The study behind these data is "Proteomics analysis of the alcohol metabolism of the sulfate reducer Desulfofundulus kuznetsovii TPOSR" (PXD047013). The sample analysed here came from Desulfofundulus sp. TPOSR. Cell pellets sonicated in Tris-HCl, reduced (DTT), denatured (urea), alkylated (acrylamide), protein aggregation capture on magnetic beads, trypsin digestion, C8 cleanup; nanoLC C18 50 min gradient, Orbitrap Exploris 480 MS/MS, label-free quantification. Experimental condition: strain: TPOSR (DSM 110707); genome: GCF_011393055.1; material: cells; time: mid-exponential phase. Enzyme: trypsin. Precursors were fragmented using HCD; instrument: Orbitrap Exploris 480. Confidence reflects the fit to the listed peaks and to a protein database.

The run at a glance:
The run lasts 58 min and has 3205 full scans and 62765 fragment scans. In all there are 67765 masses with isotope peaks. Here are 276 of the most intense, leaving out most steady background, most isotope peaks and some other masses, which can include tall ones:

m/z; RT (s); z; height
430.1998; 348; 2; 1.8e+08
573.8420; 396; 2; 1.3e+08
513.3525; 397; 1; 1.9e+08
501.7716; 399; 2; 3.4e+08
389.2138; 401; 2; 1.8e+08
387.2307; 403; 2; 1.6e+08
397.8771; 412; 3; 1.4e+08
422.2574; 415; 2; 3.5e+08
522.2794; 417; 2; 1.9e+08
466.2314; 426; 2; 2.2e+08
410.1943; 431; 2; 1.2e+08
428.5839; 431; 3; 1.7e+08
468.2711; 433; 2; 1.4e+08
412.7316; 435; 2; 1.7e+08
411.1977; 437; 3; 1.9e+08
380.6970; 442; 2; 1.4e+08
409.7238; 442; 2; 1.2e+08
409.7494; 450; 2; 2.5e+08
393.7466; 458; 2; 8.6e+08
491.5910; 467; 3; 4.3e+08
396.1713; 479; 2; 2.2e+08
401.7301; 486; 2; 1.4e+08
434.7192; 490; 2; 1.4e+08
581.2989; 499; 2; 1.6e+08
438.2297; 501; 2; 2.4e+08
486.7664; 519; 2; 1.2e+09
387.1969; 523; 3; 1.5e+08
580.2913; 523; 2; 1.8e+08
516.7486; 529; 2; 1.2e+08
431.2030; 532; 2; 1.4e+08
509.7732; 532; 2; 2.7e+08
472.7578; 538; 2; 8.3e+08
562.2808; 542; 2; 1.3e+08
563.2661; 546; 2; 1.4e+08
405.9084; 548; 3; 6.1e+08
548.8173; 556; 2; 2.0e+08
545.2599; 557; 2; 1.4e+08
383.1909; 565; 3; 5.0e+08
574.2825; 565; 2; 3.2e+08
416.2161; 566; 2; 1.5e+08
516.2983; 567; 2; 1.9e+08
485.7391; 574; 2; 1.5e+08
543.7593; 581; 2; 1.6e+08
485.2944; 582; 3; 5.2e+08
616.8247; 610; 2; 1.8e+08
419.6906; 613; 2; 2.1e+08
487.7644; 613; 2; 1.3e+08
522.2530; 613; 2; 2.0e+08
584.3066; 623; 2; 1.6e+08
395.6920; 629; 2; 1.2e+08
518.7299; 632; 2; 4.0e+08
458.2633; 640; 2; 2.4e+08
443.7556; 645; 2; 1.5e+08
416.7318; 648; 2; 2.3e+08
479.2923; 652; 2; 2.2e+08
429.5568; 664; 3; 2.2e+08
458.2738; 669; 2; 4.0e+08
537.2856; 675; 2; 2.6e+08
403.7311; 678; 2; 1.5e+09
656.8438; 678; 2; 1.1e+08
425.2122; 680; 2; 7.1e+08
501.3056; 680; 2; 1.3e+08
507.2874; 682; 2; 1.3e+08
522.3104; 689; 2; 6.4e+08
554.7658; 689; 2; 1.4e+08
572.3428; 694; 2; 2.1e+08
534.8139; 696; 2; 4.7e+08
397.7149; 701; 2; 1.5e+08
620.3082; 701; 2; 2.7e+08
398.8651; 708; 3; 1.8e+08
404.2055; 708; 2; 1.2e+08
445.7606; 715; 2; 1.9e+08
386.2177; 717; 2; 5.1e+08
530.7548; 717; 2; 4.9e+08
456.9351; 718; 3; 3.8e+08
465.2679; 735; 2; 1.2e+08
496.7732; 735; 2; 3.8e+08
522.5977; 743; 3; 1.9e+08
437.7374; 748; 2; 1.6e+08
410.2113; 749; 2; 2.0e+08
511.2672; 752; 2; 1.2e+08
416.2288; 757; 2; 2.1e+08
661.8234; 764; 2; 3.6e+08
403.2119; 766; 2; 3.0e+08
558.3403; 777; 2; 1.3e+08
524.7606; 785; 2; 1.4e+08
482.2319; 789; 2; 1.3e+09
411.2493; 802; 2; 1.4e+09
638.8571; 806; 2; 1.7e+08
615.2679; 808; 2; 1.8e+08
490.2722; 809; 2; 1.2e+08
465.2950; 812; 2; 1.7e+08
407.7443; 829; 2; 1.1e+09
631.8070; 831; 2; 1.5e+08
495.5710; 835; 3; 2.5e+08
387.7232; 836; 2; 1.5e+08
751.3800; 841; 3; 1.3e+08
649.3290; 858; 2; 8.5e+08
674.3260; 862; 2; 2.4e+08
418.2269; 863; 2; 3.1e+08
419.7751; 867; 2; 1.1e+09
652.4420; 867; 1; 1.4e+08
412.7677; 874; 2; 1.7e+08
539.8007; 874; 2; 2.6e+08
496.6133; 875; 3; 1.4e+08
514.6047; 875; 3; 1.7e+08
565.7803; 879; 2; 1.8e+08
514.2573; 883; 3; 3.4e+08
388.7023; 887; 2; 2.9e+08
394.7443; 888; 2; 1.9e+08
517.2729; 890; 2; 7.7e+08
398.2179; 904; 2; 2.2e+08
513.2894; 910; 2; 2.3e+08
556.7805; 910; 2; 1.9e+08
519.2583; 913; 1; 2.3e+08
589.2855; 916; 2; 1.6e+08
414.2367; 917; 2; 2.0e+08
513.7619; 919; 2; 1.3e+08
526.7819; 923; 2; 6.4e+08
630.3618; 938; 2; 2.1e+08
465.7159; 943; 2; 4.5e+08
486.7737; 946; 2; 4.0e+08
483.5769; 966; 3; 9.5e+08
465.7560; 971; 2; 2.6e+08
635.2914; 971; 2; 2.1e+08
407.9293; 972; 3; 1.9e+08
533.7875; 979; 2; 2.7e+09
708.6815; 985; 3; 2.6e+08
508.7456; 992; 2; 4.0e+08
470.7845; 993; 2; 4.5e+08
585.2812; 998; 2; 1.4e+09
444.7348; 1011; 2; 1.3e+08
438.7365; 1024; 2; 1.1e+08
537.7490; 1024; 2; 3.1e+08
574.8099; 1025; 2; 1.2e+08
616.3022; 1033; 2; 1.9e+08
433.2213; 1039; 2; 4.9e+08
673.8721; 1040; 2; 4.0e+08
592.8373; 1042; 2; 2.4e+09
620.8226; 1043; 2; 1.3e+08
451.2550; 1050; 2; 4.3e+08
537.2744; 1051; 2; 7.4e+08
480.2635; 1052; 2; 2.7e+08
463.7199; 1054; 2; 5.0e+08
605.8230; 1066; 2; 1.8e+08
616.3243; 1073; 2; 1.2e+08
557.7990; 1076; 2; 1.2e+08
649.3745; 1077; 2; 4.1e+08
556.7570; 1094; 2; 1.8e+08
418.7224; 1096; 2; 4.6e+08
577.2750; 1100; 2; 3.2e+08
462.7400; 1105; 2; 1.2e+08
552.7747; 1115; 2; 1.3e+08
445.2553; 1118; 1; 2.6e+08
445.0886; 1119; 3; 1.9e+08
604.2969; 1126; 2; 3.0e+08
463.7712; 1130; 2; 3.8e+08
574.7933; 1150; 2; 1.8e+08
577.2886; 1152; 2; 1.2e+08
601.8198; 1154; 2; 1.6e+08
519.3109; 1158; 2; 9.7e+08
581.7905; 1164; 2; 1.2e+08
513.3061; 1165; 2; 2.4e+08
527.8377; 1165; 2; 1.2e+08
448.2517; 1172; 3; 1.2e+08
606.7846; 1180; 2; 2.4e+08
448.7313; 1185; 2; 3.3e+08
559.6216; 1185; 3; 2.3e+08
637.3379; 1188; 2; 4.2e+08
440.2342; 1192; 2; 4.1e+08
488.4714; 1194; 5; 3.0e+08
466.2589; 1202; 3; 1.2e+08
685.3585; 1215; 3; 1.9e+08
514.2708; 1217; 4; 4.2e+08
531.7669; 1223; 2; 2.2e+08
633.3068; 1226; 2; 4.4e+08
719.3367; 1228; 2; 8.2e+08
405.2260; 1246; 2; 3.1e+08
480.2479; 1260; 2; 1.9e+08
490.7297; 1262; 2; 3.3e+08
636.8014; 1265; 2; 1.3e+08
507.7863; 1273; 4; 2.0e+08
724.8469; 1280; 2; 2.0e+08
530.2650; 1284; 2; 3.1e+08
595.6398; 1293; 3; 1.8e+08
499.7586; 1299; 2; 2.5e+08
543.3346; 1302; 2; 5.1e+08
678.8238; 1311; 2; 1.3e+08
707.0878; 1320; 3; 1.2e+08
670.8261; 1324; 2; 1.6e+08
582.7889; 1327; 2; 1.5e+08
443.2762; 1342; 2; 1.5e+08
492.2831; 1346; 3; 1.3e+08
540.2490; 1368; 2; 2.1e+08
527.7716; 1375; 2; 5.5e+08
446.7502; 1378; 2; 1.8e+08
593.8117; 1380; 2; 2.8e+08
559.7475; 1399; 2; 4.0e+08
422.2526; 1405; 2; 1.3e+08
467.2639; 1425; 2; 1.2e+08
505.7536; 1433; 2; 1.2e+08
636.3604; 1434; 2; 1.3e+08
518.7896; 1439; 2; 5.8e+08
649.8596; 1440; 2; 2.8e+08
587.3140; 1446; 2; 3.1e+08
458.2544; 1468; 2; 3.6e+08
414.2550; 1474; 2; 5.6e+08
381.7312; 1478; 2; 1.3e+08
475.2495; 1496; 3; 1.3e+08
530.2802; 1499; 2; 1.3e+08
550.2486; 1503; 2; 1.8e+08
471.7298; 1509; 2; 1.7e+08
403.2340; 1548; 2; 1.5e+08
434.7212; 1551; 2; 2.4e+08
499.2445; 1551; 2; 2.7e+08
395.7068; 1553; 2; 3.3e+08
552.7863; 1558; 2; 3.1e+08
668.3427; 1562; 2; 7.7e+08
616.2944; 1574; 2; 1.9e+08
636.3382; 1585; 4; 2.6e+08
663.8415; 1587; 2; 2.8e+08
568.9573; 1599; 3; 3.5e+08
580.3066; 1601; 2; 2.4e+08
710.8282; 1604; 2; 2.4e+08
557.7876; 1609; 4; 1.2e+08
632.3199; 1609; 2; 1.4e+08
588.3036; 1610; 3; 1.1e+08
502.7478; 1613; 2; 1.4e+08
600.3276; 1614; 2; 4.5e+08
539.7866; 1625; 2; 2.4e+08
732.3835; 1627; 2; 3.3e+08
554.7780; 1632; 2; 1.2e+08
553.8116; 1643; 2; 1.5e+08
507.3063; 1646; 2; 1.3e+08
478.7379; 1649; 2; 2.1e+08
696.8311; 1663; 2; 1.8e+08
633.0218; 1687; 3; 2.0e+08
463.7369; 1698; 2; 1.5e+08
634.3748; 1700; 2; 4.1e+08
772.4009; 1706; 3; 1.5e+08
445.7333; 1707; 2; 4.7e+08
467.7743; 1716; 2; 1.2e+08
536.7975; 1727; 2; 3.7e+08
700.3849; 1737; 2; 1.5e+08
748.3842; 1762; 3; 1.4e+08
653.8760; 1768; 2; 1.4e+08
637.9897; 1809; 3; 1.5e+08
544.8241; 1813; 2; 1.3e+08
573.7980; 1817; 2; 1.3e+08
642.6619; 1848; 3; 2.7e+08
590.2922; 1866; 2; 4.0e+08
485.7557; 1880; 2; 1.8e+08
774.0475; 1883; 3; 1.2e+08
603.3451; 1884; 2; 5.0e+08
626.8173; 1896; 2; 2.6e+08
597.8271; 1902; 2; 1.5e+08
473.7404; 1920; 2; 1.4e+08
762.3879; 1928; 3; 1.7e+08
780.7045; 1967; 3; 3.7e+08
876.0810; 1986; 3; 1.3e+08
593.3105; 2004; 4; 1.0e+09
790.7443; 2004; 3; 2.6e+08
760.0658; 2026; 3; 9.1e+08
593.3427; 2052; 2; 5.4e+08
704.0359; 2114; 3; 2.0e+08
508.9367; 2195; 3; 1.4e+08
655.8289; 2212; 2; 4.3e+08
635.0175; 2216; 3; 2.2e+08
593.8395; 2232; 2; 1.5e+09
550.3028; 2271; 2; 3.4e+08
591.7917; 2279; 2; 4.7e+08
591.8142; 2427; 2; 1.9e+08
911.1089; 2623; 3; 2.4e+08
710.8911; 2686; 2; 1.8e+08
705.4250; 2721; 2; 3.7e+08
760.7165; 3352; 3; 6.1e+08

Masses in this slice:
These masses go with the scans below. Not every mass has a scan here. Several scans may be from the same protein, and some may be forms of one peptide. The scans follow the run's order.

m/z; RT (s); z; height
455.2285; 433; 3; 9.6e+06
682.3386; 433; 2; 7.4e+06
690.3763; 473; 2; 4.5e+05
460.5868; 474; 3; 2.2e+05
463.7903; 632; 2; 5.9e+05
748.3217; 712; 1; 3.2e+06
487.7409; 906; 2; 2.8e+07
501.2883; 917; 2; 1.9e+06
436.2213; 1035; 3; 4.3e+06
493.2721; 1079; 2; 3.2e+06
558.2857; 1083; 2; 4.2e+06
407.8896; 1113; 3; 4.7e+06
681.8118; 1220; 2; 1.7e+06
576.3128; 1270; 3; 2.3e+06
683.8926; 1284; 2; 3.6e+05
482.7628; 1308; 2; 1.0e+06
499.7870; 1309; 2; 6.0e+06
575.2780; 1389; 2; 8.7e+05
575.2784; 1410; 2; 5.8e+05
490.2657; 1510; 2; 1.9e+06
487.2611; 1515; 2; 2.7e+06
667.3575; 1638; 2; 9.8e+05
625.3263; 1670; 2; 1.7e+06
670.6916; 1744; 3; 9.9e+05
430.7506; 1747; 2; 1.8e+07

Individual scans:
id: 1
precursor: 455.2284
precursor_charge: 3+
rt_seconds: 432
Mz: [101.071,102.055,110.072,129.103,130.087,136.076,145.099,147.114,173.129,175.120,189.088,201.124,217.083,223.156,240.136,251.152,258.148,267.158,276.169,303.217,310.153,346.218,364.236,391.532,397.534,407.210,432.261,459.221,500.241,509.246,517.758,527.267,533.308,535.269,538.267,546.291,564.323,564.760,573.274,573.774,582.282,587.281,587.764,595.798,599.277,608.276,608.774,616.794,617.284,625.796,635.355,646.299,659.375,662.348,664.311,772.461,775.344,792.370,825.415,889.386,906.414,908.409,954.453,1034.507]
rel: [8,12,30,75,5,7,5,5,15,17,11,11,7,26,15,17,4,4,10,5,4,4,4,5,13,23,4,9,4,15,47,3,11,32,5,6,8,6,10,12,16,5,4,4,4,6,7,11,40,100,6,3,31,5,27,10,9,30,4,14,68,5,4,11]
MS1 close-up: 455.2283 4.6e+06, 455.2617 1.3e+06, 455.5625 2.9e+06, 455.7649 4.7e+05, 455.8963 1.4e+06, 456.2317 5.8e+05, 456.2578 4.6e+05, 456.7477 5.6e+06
Ranked matches:
- ISEKNQEQMTR (confidence 0.99)
Source protein: Uncharacterized protein involved in exopolysaccharide biosynthesis (SAMN02745219_03211, A0A1M6LQ02, Desulfofundulus thermosubterraneus)
Peak labels: 101.071 (Q immonium), 102.055 (E immonium), 173.129 (a2), 175.120 (y1), 189.088 (int. SE-CO), 201.124 (b2), 217.083 (int. SE), 240.136 (int. EK-H2O), 258.148 (int. EK), 276.169 (y2), 407.210 (y3), 459.221 (int. SEKN), 509.246 (y8-NH3++), 517.758 (y8++), 535.269 (y4), 573.274 (y9-H2O++), 573.774 (y9-H2O++ isotope), 582.282 (y9++), 616.794 (y10-H2O++), 617.284 (y10-NH3++), 625.796 (y10++), 646.299 (y5-H2O), 664.311 (y5), 775.344 (y6-NH3), 792.370 (y6), 889.386 (y7-NH3), 906.414 (y7), 1034.507 (y8)

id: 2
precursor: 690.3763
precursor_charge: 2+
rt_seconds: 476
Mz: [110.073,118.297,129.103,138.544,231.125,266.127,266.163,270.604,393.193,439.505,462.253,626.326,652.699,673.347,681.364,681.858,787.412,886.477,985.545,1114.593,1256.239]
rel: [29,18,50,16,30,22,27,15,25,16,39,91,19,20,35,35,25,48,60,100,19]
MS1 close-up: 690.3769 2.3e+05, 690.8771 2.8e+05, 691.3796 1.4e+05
Ranked matches:
- KHEVVEAVQQGR (confidence 0.90)
Source protein: endopeptidase La (SAMN02745219_03050, A0A1M6L4L8, Desulfofundulus thermosubterraneus)
Peak labels: 110.073 (H immonium), 266.163 (b2), 626.326 (y11++), 681.364 (precursor-H2O++), 681.858 (precursor-NH3++), 787.412 (y7), 886.477 (y8), 985.545 (y9), 1114.593 (y10)

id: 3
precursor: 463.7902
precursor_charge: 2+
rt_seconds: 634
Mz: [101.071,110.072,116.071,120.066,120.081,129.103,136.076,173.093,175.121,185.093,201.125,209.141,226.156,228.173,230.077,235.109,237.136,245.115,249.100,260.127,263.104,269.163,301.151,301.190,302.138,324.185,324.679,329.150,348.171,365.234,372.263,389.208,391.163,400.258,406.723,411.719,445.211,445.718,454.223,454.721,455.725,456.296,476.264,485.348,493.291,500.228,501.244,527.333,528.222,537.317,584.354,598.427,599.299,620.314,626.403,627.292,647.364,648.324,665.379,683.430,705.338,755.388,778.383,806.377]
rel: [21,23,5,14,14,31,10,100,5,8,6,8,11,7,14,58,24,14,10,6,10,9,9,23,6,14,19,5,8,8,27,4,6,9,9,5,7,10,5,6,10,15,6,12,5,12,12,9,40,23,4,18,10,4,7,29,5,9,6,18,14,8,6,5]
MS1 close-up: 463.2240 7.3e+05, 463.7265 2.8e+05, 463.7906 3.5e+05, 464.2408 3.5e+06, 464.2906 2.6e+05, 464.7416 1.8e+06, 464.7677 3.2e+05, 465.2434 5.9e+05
Ranked matches:
- GGDVIIPKK (confidence 0.70)
Source protein: DUF370 domain-containing protein (SAMN02745219_00790, A0A1M6D1N4, Desulfofundulus thermosubterraneus), if the peptide is right
Peak labels: 129.103 (y1-H2O), 230.077 (b3), 301.151 (a4), 329.150 (b4), 372.263 (y3), 485.348 (y4), 537.317 (b6-H2O), 598.427 (y5)

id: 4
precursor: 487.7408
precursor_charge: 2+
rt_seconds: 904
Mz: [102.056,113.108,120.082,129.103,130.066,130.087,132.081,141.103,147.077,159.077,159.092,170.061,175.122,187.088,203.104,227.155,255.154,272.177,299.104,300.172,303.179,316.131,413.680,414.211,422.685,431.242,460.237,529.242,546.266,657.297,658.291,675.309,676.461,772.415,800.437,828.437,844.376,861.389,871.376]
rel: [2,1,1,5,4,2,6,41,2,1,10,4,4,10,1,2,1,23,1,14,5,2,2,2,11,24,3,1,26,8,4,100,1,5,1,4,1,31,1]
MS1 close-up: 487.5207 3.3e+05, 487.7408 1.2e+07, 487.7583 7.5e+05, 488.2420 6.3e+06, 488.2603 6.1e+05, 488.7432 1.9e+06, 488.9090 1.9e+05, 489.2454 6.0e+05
Ranked matches:
- LWEDQGAR (confidence 0.99)
Source protein: 1-(5-phosphoribosyl)-5-[(5-phosphoribosylamino)methylideneamino] imidazole-4-carboxamide isomerase (hisA, A0A1M6IUJ5, Desulfofundulus thermosubterraneus)
Peak labels: 102.056 (E immonium), 159.092 (W immonium), 175.122 (y1), 272.177 (a2), 300.172 (b2), 303.179 (y3), 316.131 (int. WE), 414.211 (y4-NH3), 422.685 (y7-NH3++), 431.242 (y4), 529.242 (y5-NH3), 546.266 (y5), 657.297 (y6-H2O), 675.309 (y6), 861.389 (y7)

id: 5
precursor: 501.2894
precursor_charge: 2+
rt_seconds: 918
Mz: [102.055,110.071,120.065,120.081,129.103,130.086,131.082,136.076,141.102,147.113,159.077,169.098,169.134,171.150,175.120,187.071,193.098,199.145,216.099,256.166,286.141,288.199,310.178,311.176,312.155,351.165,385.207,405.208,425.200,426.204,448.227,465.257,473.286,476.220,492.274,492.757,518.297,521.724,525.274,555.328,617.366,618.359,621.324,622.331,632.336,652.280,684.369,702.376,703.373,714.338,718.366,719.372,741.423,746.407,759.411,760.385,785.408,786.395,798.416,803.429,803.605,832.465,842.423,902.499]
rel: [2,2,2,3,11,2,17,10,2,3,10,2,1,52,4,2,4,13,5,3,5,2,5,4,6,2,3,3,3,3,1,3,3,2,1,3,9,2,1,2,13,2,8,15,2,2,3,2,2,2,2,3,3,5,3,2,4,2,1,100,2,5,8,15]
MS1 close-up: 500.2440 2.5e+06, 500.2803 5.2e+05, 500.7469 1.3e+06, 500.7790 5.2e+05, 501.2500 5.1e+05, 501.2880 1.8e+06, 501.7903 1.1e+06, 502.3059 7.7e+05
Ranked matches:
- VVGEVIRET (confidence 0.99)
Source protein: L-seryl-tRNA(Sec) selenium transferase (selA, A0A1M6J5Z7, Desulfofundulus thermosubterraneus)
Peak labels: 102.055 (y1-H2O), 120.065 (y1), 159.077 (int. GE-CO), 171.150 (a2), 187.071 (int. GE), 199.145 (b2), 256.166 (b3), 286.141 (int. VGE), 385.207 (b4), 405.208 (y3), 492.274 (precursor-H2O++), 518.297 (y4), 617.366 (y5), 746.407 (y6), 785.408 (y7-H2O), 786.395 (y7-NH3), 803.429 (y7), 902.499 (y8)

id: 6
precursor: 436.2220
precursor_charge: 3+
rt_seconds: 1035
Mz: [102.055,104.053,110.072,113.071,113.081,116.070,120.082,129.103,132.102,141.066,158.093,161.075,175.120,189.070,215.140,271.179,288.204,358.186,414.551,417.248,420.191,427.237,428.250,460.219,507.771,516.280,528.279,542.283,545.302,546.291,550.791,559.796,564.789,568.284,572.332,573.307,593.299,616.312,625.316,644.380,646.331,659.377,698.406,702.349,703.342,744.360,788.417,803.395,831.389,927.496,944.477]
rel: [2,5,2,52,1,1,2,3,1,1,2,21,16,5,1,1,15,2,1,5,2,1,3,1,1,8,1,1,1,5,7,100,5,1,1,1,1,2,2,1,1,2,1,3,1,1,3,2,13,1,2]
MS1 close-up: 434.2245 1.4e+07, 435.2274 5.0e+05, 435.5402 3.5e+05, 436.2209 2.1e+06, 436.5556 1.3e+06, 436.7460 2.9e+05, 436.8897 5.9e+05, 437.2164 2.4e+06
Ranked matches:
- GMSSRELEEIR (confidence 0.99)
Source protein: 4-hydroxy-tetrahydrodipicolinate reductase (dapB, A0A1M6B6A5, Desulfofundulus thermosubterraneus)
Peak labels: 102.055 (E immonium), 104.053 (M immonium), 158.093 (y1-NH3), 161.075 (a2), 175.120 (y1), 189.070 (b2), 271.179 (y2-NH3), 288.204 (y2), 417.248 (y3), 460.219 (int. SSRE), 507.771 (y8-NH3++), 516.280 (y8++), 528.279 (y4-H2O), 546.291 (y4), 550.791 (y9-H2O++), 559.796 (y9++), 616.312 (y10-H2O++), 625.316 (y10++), 659.377 (y5), 788.417 (y6), 927.496 (y7-NH3)

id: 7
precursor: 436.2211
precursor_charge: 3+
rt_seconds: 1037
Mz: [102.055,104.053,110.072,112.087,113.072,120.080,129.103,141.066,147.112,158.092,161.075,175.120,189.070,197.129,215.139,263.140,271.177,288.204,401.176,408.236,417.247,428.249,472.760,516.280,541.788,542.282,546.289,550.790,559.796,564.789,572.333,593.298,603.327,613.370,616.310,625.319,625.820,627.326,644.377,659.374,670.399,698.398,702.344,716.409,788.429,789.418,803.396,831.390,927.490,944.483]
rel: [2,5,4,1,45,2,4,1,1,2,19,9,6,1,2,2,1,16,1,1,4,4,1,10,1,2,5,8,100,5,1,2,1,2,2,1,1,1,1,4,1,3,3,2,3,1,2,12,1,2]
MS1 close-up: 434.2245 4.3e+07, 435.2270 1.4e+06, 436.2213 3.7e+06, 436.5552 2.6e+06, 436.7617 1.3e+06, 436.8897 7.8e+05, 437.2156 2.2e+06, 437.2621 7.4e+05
The same precursor as scan 6 and at about the same time. Recurring here: that scan's y1, y2, y3, y4, y5, y8++, y9++ and y10++.
Ranked matches:
- GMSSRELEEIR (confidence 0.99)
Source protein: 4-hydroxy-tetrahydrodipicolinate reductase (dapB, A0A1M6B6A5, Desulfofundulus thermosubterraneus)
Peak labels: 102.055 (E immonium), 104.053 (M immonium), 112.087 (R-NH3 immonium), 158.092 (y1-NH3), 161.075 (a2), 175.120 (y1), 189.070 (b2), 271.177 (y2-NH3), 288.204 (y2), 417.247 (y3), 472.760 (y7++), 516.280 (y8++), 546.289 (y4), 550.790 (y9-H2O++), 559.796 (y9++), 616.310 (y10-H2O++), 625.319 (y10++), 625.820 (y10++ isotope), 659.374 (y5), 927.490 (y7-NH3)

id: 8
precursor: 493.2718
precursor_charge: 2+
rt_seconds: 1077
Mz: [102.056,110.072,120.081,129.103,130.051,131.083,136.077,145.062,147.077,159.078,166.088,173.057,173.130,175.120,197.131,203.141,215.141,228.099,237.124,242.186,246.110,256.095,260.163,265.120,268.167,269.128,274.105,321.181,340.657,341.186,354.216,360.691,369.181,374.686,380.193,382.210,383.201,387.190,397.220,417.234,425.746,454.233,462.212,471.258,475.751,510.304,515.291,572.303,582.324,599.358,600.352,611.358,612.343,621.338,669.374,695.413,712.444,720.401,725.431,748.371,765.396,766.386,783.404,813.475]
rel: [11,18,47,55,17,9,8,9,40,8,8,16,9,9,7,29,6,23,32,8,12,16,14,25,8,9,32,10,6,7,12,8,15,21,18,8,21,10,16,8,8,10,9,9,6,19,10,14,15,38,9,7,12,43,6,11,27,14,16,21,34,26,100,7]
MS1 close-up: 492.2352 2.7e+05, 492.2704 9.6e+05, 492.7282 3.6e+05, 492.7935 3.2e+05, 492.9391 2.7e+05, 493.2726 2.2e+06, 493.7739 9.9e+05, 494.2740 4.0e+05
Ranked matches:
- DGTLKGPNLA (confidence 0.99)
Source protein: 1-(5-phosphoribosyl)-5-[(5-phosphoribosylamino)methylideneamino] imidazole-4-carboxamide isomerase (hisA, A0A1M6IUJ5, Desulfofundulus thermosubterraneus)
Peak labels: 131.083 (int. GT-CO), 145.062 (a2), 159.078 (int. GT), 173.057 (b2), 197.131 (int. TL-H2O), 203.141 (y2), 215.141 (int. TL), 242.186 (int. LK), 246.110 (a3), 256.095 (b3-H2O), 269.128 (int. GPN), 274.105 (b3), 369.181 (b4-H2O), 382.210 (int. GPNL), 383.201 (b8-H2O++), 387.190 (b4), 397.220 (int. KGPN), 454.233 (y5-NH3), 471.258 (y5), 515.291 (b5), 572.303 (b6), 582.324 (y6-NH3), 599.358 (y6), 669.374 (b7), 695.413 (y7-NH3), 712.444 (y7), 765.396 (b8-H2O), 766.386 (b8-NH3), 783.404 (b8), 813.475 (y8)

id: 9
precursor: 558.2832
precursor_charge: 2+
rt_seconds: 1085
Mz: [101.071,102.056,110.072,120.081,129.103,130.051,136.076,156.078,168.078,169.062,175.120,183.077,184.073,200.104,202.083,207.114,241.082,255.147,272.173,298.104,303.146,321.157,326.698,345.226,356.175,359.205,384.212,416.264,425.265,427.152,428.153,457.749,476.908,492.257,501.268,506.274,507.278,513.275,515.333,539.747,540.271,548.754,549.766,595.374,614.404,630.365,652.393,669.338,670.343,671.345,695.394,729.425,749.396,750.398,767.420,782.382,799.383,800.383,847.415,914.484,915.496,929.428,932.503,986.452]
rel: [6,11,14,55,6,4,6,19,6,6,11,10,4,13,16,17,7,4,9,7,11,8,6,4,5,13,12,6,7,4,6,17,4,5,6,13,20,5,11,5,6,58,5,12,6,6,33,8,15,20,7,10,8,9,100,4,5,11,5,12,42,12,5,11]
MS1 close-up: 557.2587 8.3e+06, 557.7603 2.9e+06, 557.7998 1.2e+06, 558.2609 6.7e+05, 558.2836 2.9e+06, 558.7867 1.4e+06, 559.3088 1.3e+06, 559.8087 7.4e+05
Ranked matches:
- GGSFDGGIRIH (confidence 0.90)
Source protein: 4-hydroxy-tetrahydrodipicolinate reductase (dapB, A0A1M6B6A5, Desulfofundulus thermosubterraneus)
Peak labels: 110.072 (H immonium), 120.081 (F immonium), 156.078 (y1), 184.073 (b3-H2O), 202.083 (b3), 326.698 (y6++), 384.212 (y7++), 425.265 (y3), 457.749 (y8++), 492.257 (y9-H2O++), 501.268 (y9++), 549.766 (precursor-NH3++), 595.374 (y5), 652.393 (y6), 750.398 (y7-NH3), 767.420 (y7), 847.415 (b9), 914.484 (y8)

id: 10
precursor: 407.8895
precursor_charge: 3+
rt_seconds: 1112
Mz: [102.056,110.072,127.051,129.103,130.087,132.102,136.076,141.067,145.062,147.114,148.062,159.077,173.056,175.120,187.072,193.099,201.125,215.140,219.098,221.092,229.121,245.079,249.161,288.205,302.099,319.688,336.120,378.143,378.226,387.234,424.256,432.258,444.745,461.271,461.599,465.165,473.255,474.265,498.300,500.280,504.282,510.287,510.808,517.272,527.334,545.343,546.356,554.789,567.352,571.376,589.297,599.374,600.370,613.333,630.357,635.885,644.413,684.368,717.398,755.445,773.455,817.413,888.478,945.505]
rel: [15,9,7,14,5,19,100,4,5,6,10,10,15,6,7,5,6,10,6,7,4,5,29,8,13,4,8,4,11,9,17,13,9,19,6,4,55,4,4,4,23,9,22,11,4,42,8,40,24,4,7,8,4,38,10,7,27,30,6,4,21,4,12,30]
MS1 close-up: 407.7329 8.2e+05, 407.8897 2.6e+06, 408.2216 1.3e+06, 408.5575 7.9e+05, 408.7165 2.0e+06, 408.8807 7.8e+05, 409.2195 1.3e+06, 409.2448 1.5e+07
Ranked matches:
- LYGDEVLREK (confidence 0.99)
Source protein: Peptide deformylase (def, A0A1M6BPS5, Desulfofundulus thermosubterraneus)
Peak labels: 102.056 (E immonium), 129.103 (y1-H2O), 130.087 (y1-NH3), 136.076 (Y immonium), 145.062 (int. GD-CO), 147.114 (y1), 173.056 (int. GD), 193.099 (int. YG-CO), 201.125 (int. EV-CO), 221.092 (int. YG), 229.121 (int. EV), 245.079 (int. DE), 249.161 (a2), 302.099 (int. GDE), 336.120 (int. YGD), 378.226 (y6-H2O++), 387.234 (y6++), 432.258 (y3), 444.745 (y7++), 465.165 (int. YGDE), 473.255 (y8++), 527.334 (y4-H2O), 545.343 (y4), 554.789 (y9++), 644.413 (y5), 755.445 (y6-H2O), 773.455 (y6), 888.478 (y7), 945.505 (y8)

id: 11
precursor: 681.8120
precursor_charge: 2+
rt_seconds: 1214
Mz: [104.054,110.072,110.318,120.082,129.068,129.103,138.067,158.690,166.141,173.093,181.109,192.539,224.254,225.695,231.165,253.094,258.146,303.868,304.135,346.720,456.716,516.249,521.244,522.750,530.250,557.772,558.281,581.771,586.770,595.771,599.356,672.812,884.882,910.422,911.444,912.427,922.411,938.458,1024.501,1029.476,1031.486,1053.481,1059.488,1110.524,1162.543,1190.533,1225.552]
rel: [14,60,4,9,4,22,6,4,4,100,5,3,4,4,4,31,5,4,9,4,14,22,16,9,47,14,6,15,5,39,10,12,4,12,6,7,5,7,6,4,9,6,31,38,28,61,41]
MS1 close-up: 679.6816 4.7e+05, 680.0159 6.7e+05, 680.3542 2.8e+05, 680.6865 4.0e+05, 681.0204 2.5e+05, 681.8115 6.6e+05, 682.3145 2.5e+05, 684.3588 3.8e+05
Ranked matches:
- HDSISRESFMPG (confidence 0.99)
Source protein: 4-hydroxy-tetrahydrodipicolinate reductase (dapB, A0A1M6B6A5, Desulfofundulus thermosubterraneus)
Peak labels: 104.054 (M immonium), 110.072 (H immonium), 120.082 (F immonium), 173.093 (y2), 253.094 (b2), 304.135 (y3), 456.716 (b8++), 521.244 (b9-H2O++), 530.250 (b9++), 586.770 (b10-H2O++), 595.771 (b10++), 672.812 (precursor-H2O++), 910.422 (y8), 912.427 (b8), 1059.488 (b9), 1110.524 (y10), 1162.543 (a10), 1190.533 (b10), 1225.552 (y11)

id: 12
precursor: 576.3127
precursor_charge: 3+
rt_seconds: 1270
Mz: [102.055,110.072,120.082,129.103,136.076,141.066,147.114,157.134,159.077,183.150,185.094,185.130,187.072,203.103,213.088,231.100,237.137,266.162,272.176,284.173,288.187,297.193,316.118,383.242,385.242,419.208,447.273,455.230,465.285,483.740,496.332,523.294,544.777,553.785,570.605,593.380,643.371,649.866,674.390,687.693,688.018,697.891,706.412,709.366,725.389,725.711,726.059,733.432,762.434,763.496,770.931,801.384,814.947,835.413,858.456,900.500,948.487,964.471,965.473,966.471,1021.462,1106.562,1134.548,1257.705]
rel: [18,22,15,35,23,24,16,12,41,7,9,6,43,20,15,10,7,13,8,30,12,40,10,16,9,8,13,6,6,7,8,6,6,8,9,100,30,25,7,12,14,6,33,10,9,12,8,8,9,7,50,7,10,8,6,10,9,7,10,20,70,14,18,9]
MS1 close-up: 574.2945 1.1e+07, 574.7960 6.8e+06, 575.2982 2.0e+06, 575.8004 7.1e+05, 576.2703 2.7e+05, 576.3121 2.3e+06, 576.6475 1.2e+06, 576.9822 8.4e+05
Ranked matches:
- GEEISREYGIPIVHK (confidence 0.99)
Source protein: UPF0210 protein SAMN02745219_00114 (SAMN02745219_00114, A0A1M6AEU4, Desulfofundulus thermosubterraneus)
Peak labels: 102.055 (E immonium), 110.072 (H immonium), 129.103 (y1-H2O), 136.076 (Y immonium), 147.114 (y1), 159.077 (a2), 187.072 (b2), 237.137 (int. VH), 266.162 (y2-H2O), 284.173 (y2), 297.193 (y5++), 316.118 (b3), 383.242 (y3), 447.273 (int. PIVH), 496.332 (y4), 593.380 (y5), 649.866 (y11++), 697.891 (y12-NH3++), 706.412 (y12++), 770.931 (y13++), 801.384 (b7), 1021.462 (b9), 1134.548 (b10)

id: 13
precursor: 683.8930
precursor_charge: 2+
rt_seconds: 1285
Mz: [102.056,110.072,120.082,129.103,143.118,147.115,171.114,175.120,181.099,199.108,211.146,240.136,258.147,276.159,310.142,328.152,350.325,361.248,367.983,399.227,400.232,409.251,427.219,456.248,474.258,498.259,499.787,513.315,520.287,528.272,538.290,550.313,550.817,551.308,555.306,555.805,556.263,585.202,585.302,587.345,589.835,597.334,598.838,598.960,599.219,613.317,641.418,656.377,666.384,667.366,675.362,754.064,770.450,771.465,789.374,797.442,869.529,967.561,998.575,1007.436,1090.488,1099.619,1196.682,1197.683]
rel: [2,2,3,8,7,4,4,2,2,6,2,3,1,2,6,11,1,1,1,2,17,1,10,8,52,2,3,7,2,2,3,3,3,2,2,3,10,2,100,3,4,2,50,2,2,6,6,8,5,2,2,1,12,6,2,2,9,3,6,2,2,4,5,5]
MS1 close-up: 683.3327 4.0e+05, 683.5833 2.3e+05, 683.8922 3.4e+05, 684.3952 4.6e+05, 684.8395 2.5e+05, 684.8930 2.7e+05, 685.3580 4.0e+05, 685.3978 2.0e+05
Ranked matches:
- GLPTEVEKIPGAR (confidence 0.99)
Source protein: 4-hydroxy-tetrahydrodipicolinate reductase (dapB, A0A1M6B6A5, Desulfofundulus thermosubterraneus)
Peak labels: 102.056 (E immonium), 143.118 (a2), 171.114 (b2), 175.120 (y1), 310.142 (int. PTE-H2O), 328.152 (int. PTE), 400.232 (y4), 427.219 (int. PTEV), 498.259 (b5), 499.787 (y9++), 513.315 (y5), 550.313 (y10++), 550.817 (y10++ isotope), 556.263 (int. PTEVE), 589.835 (y11-H2O++), 597.334 (b6), 598.838 (y11++), 641.418 (y6), 770.450 (y7), 869.529 (y8), 967.561 (b9), 998.575 (y9), 1099.619 (y10), 1196.682 (y11), 1197.683 (y11 isotope)

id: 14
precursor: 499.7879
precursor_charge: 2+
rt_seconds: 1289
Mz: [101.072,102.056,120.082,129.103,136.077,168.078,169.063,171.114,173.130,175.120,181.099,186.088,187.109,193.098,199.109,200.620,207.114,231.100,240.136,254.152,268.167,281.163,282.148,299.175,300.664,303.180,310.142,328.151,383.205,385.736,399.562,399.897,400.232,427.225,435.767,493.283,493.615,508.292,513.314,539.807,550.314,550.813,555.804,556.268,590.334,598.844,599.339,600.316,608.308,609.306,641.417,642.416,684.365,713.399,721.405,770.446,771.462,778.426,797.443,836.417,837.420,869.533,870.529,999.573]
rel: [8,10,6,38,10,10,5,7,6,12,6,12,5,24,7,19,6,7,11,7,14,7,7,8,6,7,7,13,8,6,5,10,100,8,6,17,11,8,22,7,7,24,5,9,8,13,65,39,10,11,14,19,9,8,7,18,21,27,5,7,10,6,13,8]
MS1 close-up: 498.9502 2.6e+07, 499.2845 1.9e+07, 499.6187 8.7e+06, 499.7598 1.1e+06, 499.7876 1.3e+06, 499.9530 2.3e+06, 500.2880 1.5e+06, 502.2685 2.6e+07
Compared with scan 13, the neutral mass is about 368.21 Da lighter. Recurring here: scan 13's y1, y4, y5, y6, y7 and y8. Moved by the same mass: that scan's b9 to 599.339 (b5 here).
Ranked matches:
- EVEKIPGAR (confidence 0.99)
Source protein: 4-hydroxy-tetrahydrodipicolinate reductase (dapB, A0A1M6B6A5, Desulfofundulus thermosubterraneus)
Peak labels: 102.056 (a1), 175.120 (y1), 200.620 (y4++), 268.167 (int. IPG), 303.180 (y3), 383.205 (y4-NH3), 385.736 (y7++), 400.232 (y4), 513.314 (y5), 599.339 (b5), 641.417 (y6), 770.446 (y7), 869.533 (y8)

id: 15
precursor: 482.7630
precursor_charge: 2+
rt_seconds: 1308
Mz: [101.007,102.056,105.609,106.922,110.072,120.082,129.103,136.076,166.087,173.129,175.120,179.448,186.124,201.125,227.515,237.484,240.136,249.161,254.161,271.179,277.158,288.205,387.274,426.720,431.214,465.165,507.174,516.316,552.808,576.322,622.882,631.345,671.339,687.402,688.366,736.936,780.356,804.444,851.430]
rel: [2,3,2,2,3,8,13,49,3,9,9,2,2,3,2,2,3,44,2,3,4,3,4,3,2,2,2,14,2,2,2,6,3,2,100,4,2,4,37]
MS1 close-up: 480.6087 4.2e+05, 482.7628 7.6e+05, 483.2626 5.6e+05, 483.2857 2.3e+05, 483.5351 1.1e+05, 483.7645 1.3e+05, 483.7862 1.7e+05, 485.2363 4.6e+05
Compared with scan 10, this peptide measures about 257.14 Da lighter. Moved by the same mass: that scan's y3 to 175.120 (y1 here), y4 to 288.205 (y2 here), y5 to 387.274 (y3 here), y6 to 516.316 (y4 here), y7 to 631.345 (y5 here).
Ranked matches:
- LYGDEVLR (confidence 0.99)
Source protein: Peptide deformylase (def, A0A1M6BPS5, Desulfofundulus thermosubterraneus)
Peak labels: 102.056 (E immonium), 136.076 (Y immonium), 175.120 (y1), 249.161 (a2), 271.179 (y2-NH3), 277.158 (b2), 288.205 (y2), 387.274 (y3), 465.165 (int. YGDE), 516.316 (y4), 631.345 (y5), 671.339 (y6-NH3), 688.366 (y6), 851.430 (y7)

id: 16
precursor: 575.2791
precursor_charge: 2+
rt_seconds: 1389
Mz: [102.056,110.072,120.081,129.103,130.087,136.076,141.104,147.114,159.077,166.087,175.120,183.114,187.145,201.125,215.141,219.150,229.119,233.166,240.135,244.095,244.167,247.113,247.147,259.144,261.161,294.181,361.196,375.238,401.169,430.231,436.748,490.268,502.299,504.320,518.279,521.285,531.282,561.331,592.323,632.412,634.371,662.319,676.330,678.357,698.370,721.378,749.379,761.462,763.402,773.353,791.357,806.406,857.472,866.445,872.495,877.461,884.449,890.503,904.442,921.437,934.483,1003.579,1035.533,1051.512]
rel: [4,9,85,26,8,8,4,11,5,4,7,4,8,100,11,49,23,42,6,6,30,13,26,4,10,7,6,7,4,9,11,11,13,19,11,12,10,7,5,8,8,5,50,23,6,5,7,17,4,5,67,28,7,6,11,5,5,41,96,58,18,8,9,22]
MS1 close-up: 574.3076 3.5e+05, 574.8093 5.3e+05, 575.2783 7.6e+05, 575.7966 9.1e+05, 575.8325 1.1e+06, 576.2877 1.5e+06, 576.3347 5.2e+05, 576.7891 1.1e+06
Ranked matches:
- DLDGAFTGEPK (confidence 0.99)
Source protein: 1-(5-phosphoribosyl)-5-[(5-phosphoribosylamino)methylideneamino] imidazole-4-carboxamide isomerase (hisA, A0A1M6IUJ5, Desulfofundulus thermosubterraneus)
Peak labels: 102.056 (E immonium), 120.081 (F immonium), 129.103 (y1-H2O), 130.087 (y1-NH3), 147.114 (y1), 201.125 (a2), 229.119 (b2), 244.095 (int. DGA), 244.167 (y2), 401.169 (b4), 430.231 (y4), 531.282 (y5), 806.406 (y8), 921.437 (y9)

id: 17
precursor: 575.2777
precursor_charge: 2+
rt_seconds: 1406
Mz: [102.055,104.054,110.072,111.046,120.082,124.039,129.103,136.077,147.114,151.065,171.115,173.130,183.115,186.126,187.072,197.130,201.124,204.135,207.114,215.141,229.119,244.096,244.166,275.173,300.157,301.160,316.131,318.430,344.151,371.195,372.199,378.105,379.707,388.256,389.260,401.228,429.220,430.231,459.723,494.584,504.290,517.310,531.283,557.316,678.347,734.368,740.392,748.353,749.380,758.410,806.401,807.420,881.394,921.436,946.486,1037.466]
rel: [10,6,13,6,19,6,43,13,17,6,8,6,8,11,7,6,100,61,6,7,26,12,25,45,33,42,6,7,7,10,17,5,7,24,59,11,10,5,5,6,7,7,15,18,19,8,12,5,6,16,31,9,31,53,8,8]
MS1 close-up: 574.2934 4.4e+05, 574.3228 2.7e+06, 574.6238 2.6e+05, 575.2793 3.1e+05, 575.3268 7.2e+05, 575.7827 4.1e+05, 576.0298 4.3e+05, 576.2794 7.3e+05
Same precursor as scan 16 and at about the same time. Shared peaks include scan 16's b2, y1, y2, y4, y5, y8 and y9.
Ranked matches:
- DLDGAFTGEPK (confidence 0.99)
Source protein: 1-(5-phosphoribosyl)-5-[(5-phosphoribosylamino)methylideneamino] imidazole-4-carboxamide isomerase (hisA, A0A1M6IUJ5, Desulfofundulus thermosubterraneus)
Peak labels: 102.055 (E immonium), 120.082 (F immonium), 129.103 (y1-H2O), 147.114 (y1), 201.124 (a2), 229.119 (b2), 244.096 (int. DGA), 244.166 (y2), 344.151 (b3), 430.231 (y4), 531.283 (y5), 678.347 (y6), 749.380 (y7), 806.401 (y8), 921.436 (y9)

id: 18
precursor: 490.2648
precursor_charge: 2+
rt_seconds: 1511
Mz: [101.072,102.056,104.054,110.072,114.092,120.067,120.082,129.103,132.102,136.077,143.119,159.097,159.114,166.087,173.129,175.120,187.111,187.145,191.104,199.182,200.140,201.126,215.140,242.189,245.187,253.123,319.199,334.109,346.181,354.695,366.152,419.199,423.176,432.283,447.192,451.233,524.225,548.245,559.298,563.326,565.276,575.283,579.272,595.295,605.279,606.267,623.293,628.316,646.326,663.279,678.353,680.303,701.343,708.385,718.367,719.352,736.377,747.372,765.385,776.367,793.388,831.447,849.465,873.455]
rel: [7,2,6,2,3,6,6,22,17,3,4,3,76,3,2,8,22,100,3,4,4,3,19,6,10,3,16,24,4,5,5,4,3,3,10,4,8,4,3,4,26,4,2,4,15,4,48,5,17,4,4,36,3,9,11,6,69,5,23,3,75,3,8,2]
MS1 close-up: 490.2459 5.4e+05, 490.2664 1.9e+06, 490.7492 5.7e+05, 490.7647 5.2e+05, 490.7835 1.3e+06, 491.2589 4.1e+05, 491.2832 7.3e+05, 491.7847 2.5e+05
Ranked matches:
- TLSDMIKAT (confidence 0.95)
Source protein: Uncharacterized protein involved in exopolysaccharide biosynthesis (SAMN02745219_03211, A0A1M6LQ02, Desulfofundulus thermosubterraneus)
Peak labels: 102.056 (y1-H2O), 104.054 (M immonium), 120.067 (y1), 187.145 (a2), 191.104 (y2), 215.140 (b2), 319.199 (y3), 334.109 (int. SDM), 432.283 (y4), 447.192 (int. LSDM), 548.245 (b5), 563.326 (y5), 678.353 (y6), 747.372 (y7-H2O), 765.385 (y7)

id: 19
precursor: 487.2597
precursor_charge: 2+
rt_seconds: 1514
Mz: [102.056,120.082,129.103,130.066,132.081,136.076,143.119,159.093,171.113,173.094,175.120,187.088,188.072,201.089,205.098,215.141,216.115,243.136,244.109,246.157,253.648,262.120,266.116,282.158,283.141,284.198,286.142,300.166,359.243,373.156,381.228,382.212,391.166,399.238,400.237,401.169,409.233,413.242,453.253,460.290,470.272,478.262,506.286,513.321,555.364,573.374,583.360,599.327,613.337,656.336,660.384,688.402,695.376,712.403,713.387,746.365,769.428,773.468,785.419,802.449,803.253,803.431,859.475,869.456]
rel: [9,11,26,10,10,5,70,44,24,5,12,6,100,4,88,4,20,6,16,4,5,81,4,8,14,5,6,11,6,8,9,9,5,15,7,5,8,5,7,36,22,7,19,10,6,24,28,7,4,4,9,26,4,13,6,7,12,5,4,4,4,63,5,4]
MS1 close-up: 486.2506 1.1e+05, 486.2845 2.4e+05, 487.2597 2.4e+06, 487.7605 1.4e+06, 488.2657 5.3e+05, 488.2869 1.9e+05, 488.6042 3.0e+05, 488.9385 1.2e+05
Ranked matches:
- NGKVAIEGW (confidence 0.99)
Source protein: 1-(5-phosphoribosyl)-5-[(5-phosphoribosylamino)methylideneamino] imidazole-4-carboxamide isomerase (hisA, A0A1M6IUJ5, Desulfofundulus thermosubterraneus)
Peak labels: 102.056 (E immonium), 159.093 (W immonium), 187.088 (y1-H2O), 205.098 (y1), 244.109 (y2-H2O), 262.120 (y2), 282.158 (b3-H2O), 283.141 (b3-NH3), 284.198 (int. VAI), 300.166 (b3), 373.156 (y3-H2O), 381.228 (b4-H2O), 382.212 (b4-NH3), 391.166 (y3), 399.238 (b4), 413.242 (int. VAIE), 453.253 (b5-NH3), 470.272 (b5), 478.262 (precursor-H2O++), 555.364 (a6), 583.360 (b6), 656.336 (y6-H2O), 695.376 (b7-NH3), 712.403 (b7), 769.428 (b8), 785.419 (y7-NH3), 802.449 (y7), 859.475 (y8)

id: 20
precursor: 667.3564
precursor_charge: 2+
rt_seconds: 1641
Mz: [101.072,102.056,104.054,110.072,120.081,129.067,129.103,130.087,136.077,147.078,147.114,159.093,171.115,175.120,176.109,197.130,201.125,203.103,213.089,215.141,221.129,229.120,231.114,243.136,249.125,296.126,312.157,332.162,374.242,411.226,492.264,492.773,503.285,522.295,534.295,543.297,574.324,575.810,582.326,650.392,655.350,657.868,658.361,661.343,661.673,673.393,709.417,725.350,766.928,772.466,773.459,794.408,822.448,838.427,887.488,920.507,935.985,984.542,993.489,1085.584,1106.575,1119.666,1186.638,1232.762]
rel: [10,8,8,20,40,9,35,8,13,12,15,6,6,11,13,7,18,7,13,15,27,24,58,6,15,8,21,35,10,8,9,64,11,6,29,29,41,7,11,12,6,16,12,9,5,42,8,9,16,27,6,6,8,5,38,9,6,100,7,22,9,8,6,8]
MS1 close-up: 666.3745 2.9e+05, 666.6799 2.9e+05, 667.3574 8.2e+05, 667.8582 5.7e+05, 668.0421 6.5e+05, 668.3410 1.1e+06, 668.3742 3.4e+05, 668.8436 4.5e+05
Ranked matches:
- FTTPDVVAENIK (confidence 0.99)
Source protein: 4-hydroxy-tetrahydrodipicolinate reductase (dapB, A0A1M6B6A5, Desulfofundulus thermosubterraneus)
Peak labels: 102.056 (E immonium), 120.081 (F immonium), 129.103 (y1-H2O), 130.087 (y1-NH3), 147.114 (y1), 171.115 (int. VA), 203.103 (int. TT), 213.089 (int. PD), 221.129 (a2), 231.114 (b2-H2O), 249.125 (b2), 312.157 (int. PDV), 332.162 (b3-H2O), 374.242 (y3), 411.226 (int. PDVV), 492.773 (y9++), 503.285 (y4), 534.295 (y10-H2O++), 543.297 (y10++), 574.324 (y5), 673.393 (y6), 772.466 (y7), 887.488 (y8), 984.542 (y9), 1085.584 (y10), 1186.638 (y11)

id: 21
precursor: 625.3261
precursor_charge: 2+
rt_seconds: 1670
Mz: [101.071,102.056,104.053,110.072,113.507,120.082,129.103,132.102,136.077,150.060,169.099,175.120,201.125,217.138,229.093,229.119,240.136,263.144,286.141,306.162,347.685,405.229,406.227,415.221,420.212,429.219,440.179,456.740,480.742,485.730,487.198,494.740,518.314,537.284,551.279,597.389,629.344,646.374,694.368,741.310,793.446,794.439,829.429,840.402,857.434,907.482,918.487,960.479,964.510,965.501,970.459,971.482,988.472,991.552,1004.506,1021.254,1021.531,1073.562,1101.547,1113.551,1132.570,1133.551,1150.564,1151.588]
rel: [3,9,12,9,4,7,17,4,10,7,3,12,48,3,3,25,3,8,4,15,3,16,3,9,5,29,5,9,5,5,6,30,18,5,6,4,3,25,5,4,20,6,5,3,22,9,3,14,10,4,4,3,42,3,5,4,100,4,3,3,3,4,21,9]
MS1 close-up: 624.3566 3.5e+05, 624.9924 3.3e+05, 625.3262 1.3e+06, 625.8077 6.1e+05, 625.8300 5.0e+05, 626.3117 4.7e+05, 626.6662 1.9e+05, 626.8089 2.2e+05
Ranked matches:
- VEGGNFQLVMR (confidence 0.99)
Source protein: UPF0251 protein SAMN02745219_01049 (SAMN02745219_01049, A0A1M6DY21, Desulfofundulus thermosubterraneus)
Peak labels: 101.071 (Q immonium), 102.056 (E immonium), 104.053 (M immonium), 120.082 (F immonium), 175.120 (y1), 201.125 (a2), 229.093 (int. GGN), 229.119 (b2), 286.141 (b3), 306.162 (y2), 405.229 (y3), 440.179 (b5-NH3), 518.314 (y4), 629.344 (y5-NH3), 646.374 (y5), 793.446 (y6), 907.482 (y7), 964.510 (y8), 1004.506 (y9-NH3), 1021.531 (y9), 1132.570 (y10-H2O), 1133.551 (y10-NH3), 1150.564 (y10)

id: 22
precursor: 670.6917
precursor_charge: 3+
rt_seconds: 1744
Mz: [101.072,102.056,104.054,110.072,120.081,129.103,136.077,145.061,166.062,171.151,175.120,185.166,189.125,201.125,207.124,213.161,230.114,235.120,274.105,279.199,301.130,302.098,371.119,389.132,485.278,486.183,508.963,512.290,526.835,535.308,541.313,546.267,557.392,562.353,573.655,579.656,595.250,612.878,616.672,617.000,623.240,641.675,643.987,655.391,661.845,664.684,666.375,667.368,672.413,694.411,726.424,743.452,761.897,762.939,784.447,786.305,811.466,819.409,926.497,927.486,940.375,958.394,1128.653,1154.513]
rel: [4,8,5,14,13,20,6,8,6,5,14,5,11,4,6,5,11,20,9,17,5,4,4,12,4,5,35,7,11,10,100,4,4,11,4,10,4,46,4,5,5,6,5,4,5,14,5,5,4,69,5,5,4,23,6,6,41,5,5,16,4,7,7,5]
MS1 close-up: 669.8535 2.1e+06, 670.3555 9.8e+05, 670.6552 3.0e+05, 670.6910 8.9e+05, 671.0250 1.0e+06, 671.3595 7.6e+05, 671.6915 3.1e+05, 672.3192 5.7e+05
Ranked matches:
- SGEDPHYTAPVLADIIRR (confidence 0.99)
Source protein: Iron-only hydrogenase maturation protein HydE (SAMN02745219_01260, A0A1M6ENJ0, Desulfofundulus thermosubterraneus)
Peak labels: 102.056 (E immonium), 110.072 (H immonium), 136.077 (Y immonium), 145.061 (b2), 175.120 (y1), 185.166 (int. VL-CO), 207.124 (int. PH-CO), 213.161 (int. VL), 235.120 (int. PH), 274.105 (b3), 279.199 (y4++), 301.130 (int. HY), 302.098 (int. GED), 371.119 (b4-H2O), 389.132 (b4), 486.183 (b5), 526.835 (y9++), 557.392 (y4), 562.353 (y10++), 579.656 (y15+++), 595.250 (a6), 612.878 (y11++), 623.240 (b6), 641.675 (y17+++), 655.391 (y5-NH3), 664.684 (precursor-H2O+++), 672.413 (y5), 694.411 (y12++), 726.424 (y6-NH3), 743.452 (y6), 762.939 (y13++), 786.305 (b7), 811.466 (y14++), 940.375 (b9-H2O), 958.394 (b9), 1154.513 (b11)

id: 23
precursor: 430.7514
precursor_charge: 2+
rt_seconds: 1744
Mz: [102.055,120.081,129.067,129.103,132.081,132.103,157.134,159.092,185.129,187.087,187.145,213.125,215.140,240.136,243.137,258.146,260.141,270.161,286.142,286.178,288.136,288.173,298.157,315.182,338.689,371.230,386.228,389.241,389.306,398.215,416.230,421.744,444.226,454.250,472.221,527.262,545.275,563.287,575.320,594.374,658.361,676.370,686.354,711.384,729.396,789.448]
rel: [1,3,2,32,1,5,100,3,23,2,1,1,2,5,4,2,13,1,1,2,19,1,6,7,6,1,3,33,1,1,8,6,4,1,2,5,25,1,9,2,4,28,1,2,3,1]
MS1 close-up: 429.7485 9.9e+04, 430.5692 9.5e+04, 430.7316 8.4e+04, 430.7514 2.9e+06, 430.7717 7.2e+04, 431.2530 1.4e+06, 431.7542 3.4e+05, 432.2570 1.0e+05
Ranked matches:
- AITDRTAL (confidence 0.90)
Source protein: L-seryl-tRNA(Sec) selenium transferase (selA, A0A1M6J5Z7, Desulfofundulus thermosubterraneus)
Peak labels: 132.103 (y1), 157.134 (a2), 185.129 (b2), 187.145 (int. IT-CO), 215.140 (int. IT), 286.178 (b3), 338.689 (y6++), 386.228 (y7-H2O++), 421.744 (precursor-H2O++), 444.226 (int. DRTA), 575.320 (y5), 658.361 (b6), 676.370 (y6), 711.384 (b7-H2O), 729.396 (b7), 789.448 (y7)

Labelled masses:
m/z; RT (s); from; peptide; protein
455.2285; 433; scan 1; ISEKNQEQMTR; Uncharacterized protein involved in exopolysaccharide biosynthesis (A0A1M6LQ02)
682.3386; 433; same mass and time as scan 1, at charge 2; ISEKNQEQMTR; Uncharacterized protein involved in exopolysaccharide biosynthesis (A0A1M6LQ02)
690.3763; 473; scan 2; KHEVVEAVQQGR; endopeptidase La (A0A1M6L4L8)
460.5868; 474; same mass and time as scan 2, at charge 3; KHEVVEAVQQGR; endopeptidase La (A0A1M6L4L8)
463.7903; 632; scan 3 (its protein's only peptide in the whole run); GGDVIIPKK (uncertain); DUF370 domain-containing protein (A0A1M6D1N4), if the peptide is right (rests on one peptide)
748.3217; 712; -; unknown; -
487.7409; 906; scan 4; LWEDQGAR; hisA
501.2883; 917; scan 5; VVGEVIRET; selA
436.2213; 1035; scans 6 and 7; GMSSRELEEIR; dapB
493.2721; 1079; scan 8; DGTLKGPNLA; hisA
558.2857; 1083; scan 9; GGSFDGGIRIH; dapB
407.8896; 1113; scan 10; LYGDEVLREK; def
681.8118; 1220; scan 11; HDSISRESFMPG; dapB
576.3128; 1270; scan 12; GEEISREYGIPIVHK; UPF0210 protein SAMN02745219_00114 (A0A1M6AEU4)
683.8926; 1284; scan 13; GLPTEVEKIPGAR; dapB
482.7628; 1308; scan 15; LYGDEVLR; def
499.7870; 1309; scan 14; EVEKIPGAR; dapB
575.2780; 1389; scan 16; DLDGAFTGEPK; hisA
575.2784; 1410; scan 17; DLDGAFTGEPK; hisA
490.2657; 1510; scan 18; TLSDMIKAT; Uncharacterized protein involved in exopolysaccharide biosynthesis (A0A1M6LQ02)
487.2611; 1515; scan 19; NGKVAIEGW; hisA
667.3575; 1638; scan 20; FTTPDVVAENIK; dapB
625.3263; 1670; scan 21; VEGGNFQLVMR; UPF0251 protein SAMN02745219_01049 (A0A1M6DY21)
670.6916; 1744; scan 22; SGEDPHYTAPVLADIIRR; Iron-only hydrogenase maturation protein HydE (A0A1M6ENJ0)
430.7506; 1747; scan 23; AITDRTAL; selA

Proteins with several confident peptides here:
- Scans 1 and 18: 2 peptides of Uncharacterized protein involved in exopolysaccharide biosynthesis (SAMN02745219_03211, A0A1M6LQ02, Desulfofundulus thermosubterraneus). These scans cover residues 131-139 and 174-184 of its 453 residues.
- Scans 4, 8, 16, 17 and 19: 4 peptides of 1-(5-phosphoribosyl)-5-[(5-phosphoribosylamino)methylideneamino] imidazole-4-carboxamide isomerase (hisA, A0A1M6IUJ5, Desulfofundulus thermosubterraneus). These scans cover residues 38-45, 51-61, 132-140 and 171-180 of its 248 residues.
- Scans 5 and 23: 2 peptides of L-seryl-tRNA(Sec) selenium transferase (selA, A0A1M6J5Z7, Desulfofundulus thermosubterraneus). These scans cover residues 67-75 and 217-224 of its 475 residues.
- Scans 6, 7, 9, 11, 13, 14 and 20: 6 peptides of 4-hydroxy-tetrahydrodipicolinate reductase (dapB, A0A1M6B6A5, Desulfofundulus thermosubterraneus). These scans cover residues 62-73, 88-98, 170-193 and 219-230 of its 254 residues.
- Scans 10 and 15: 2 peptides of Peptide deformylase (def, A0A1M6BPS5, Desulfofundulus thermosubterraneus). These scans cover residues 8-17 of its 154 residues.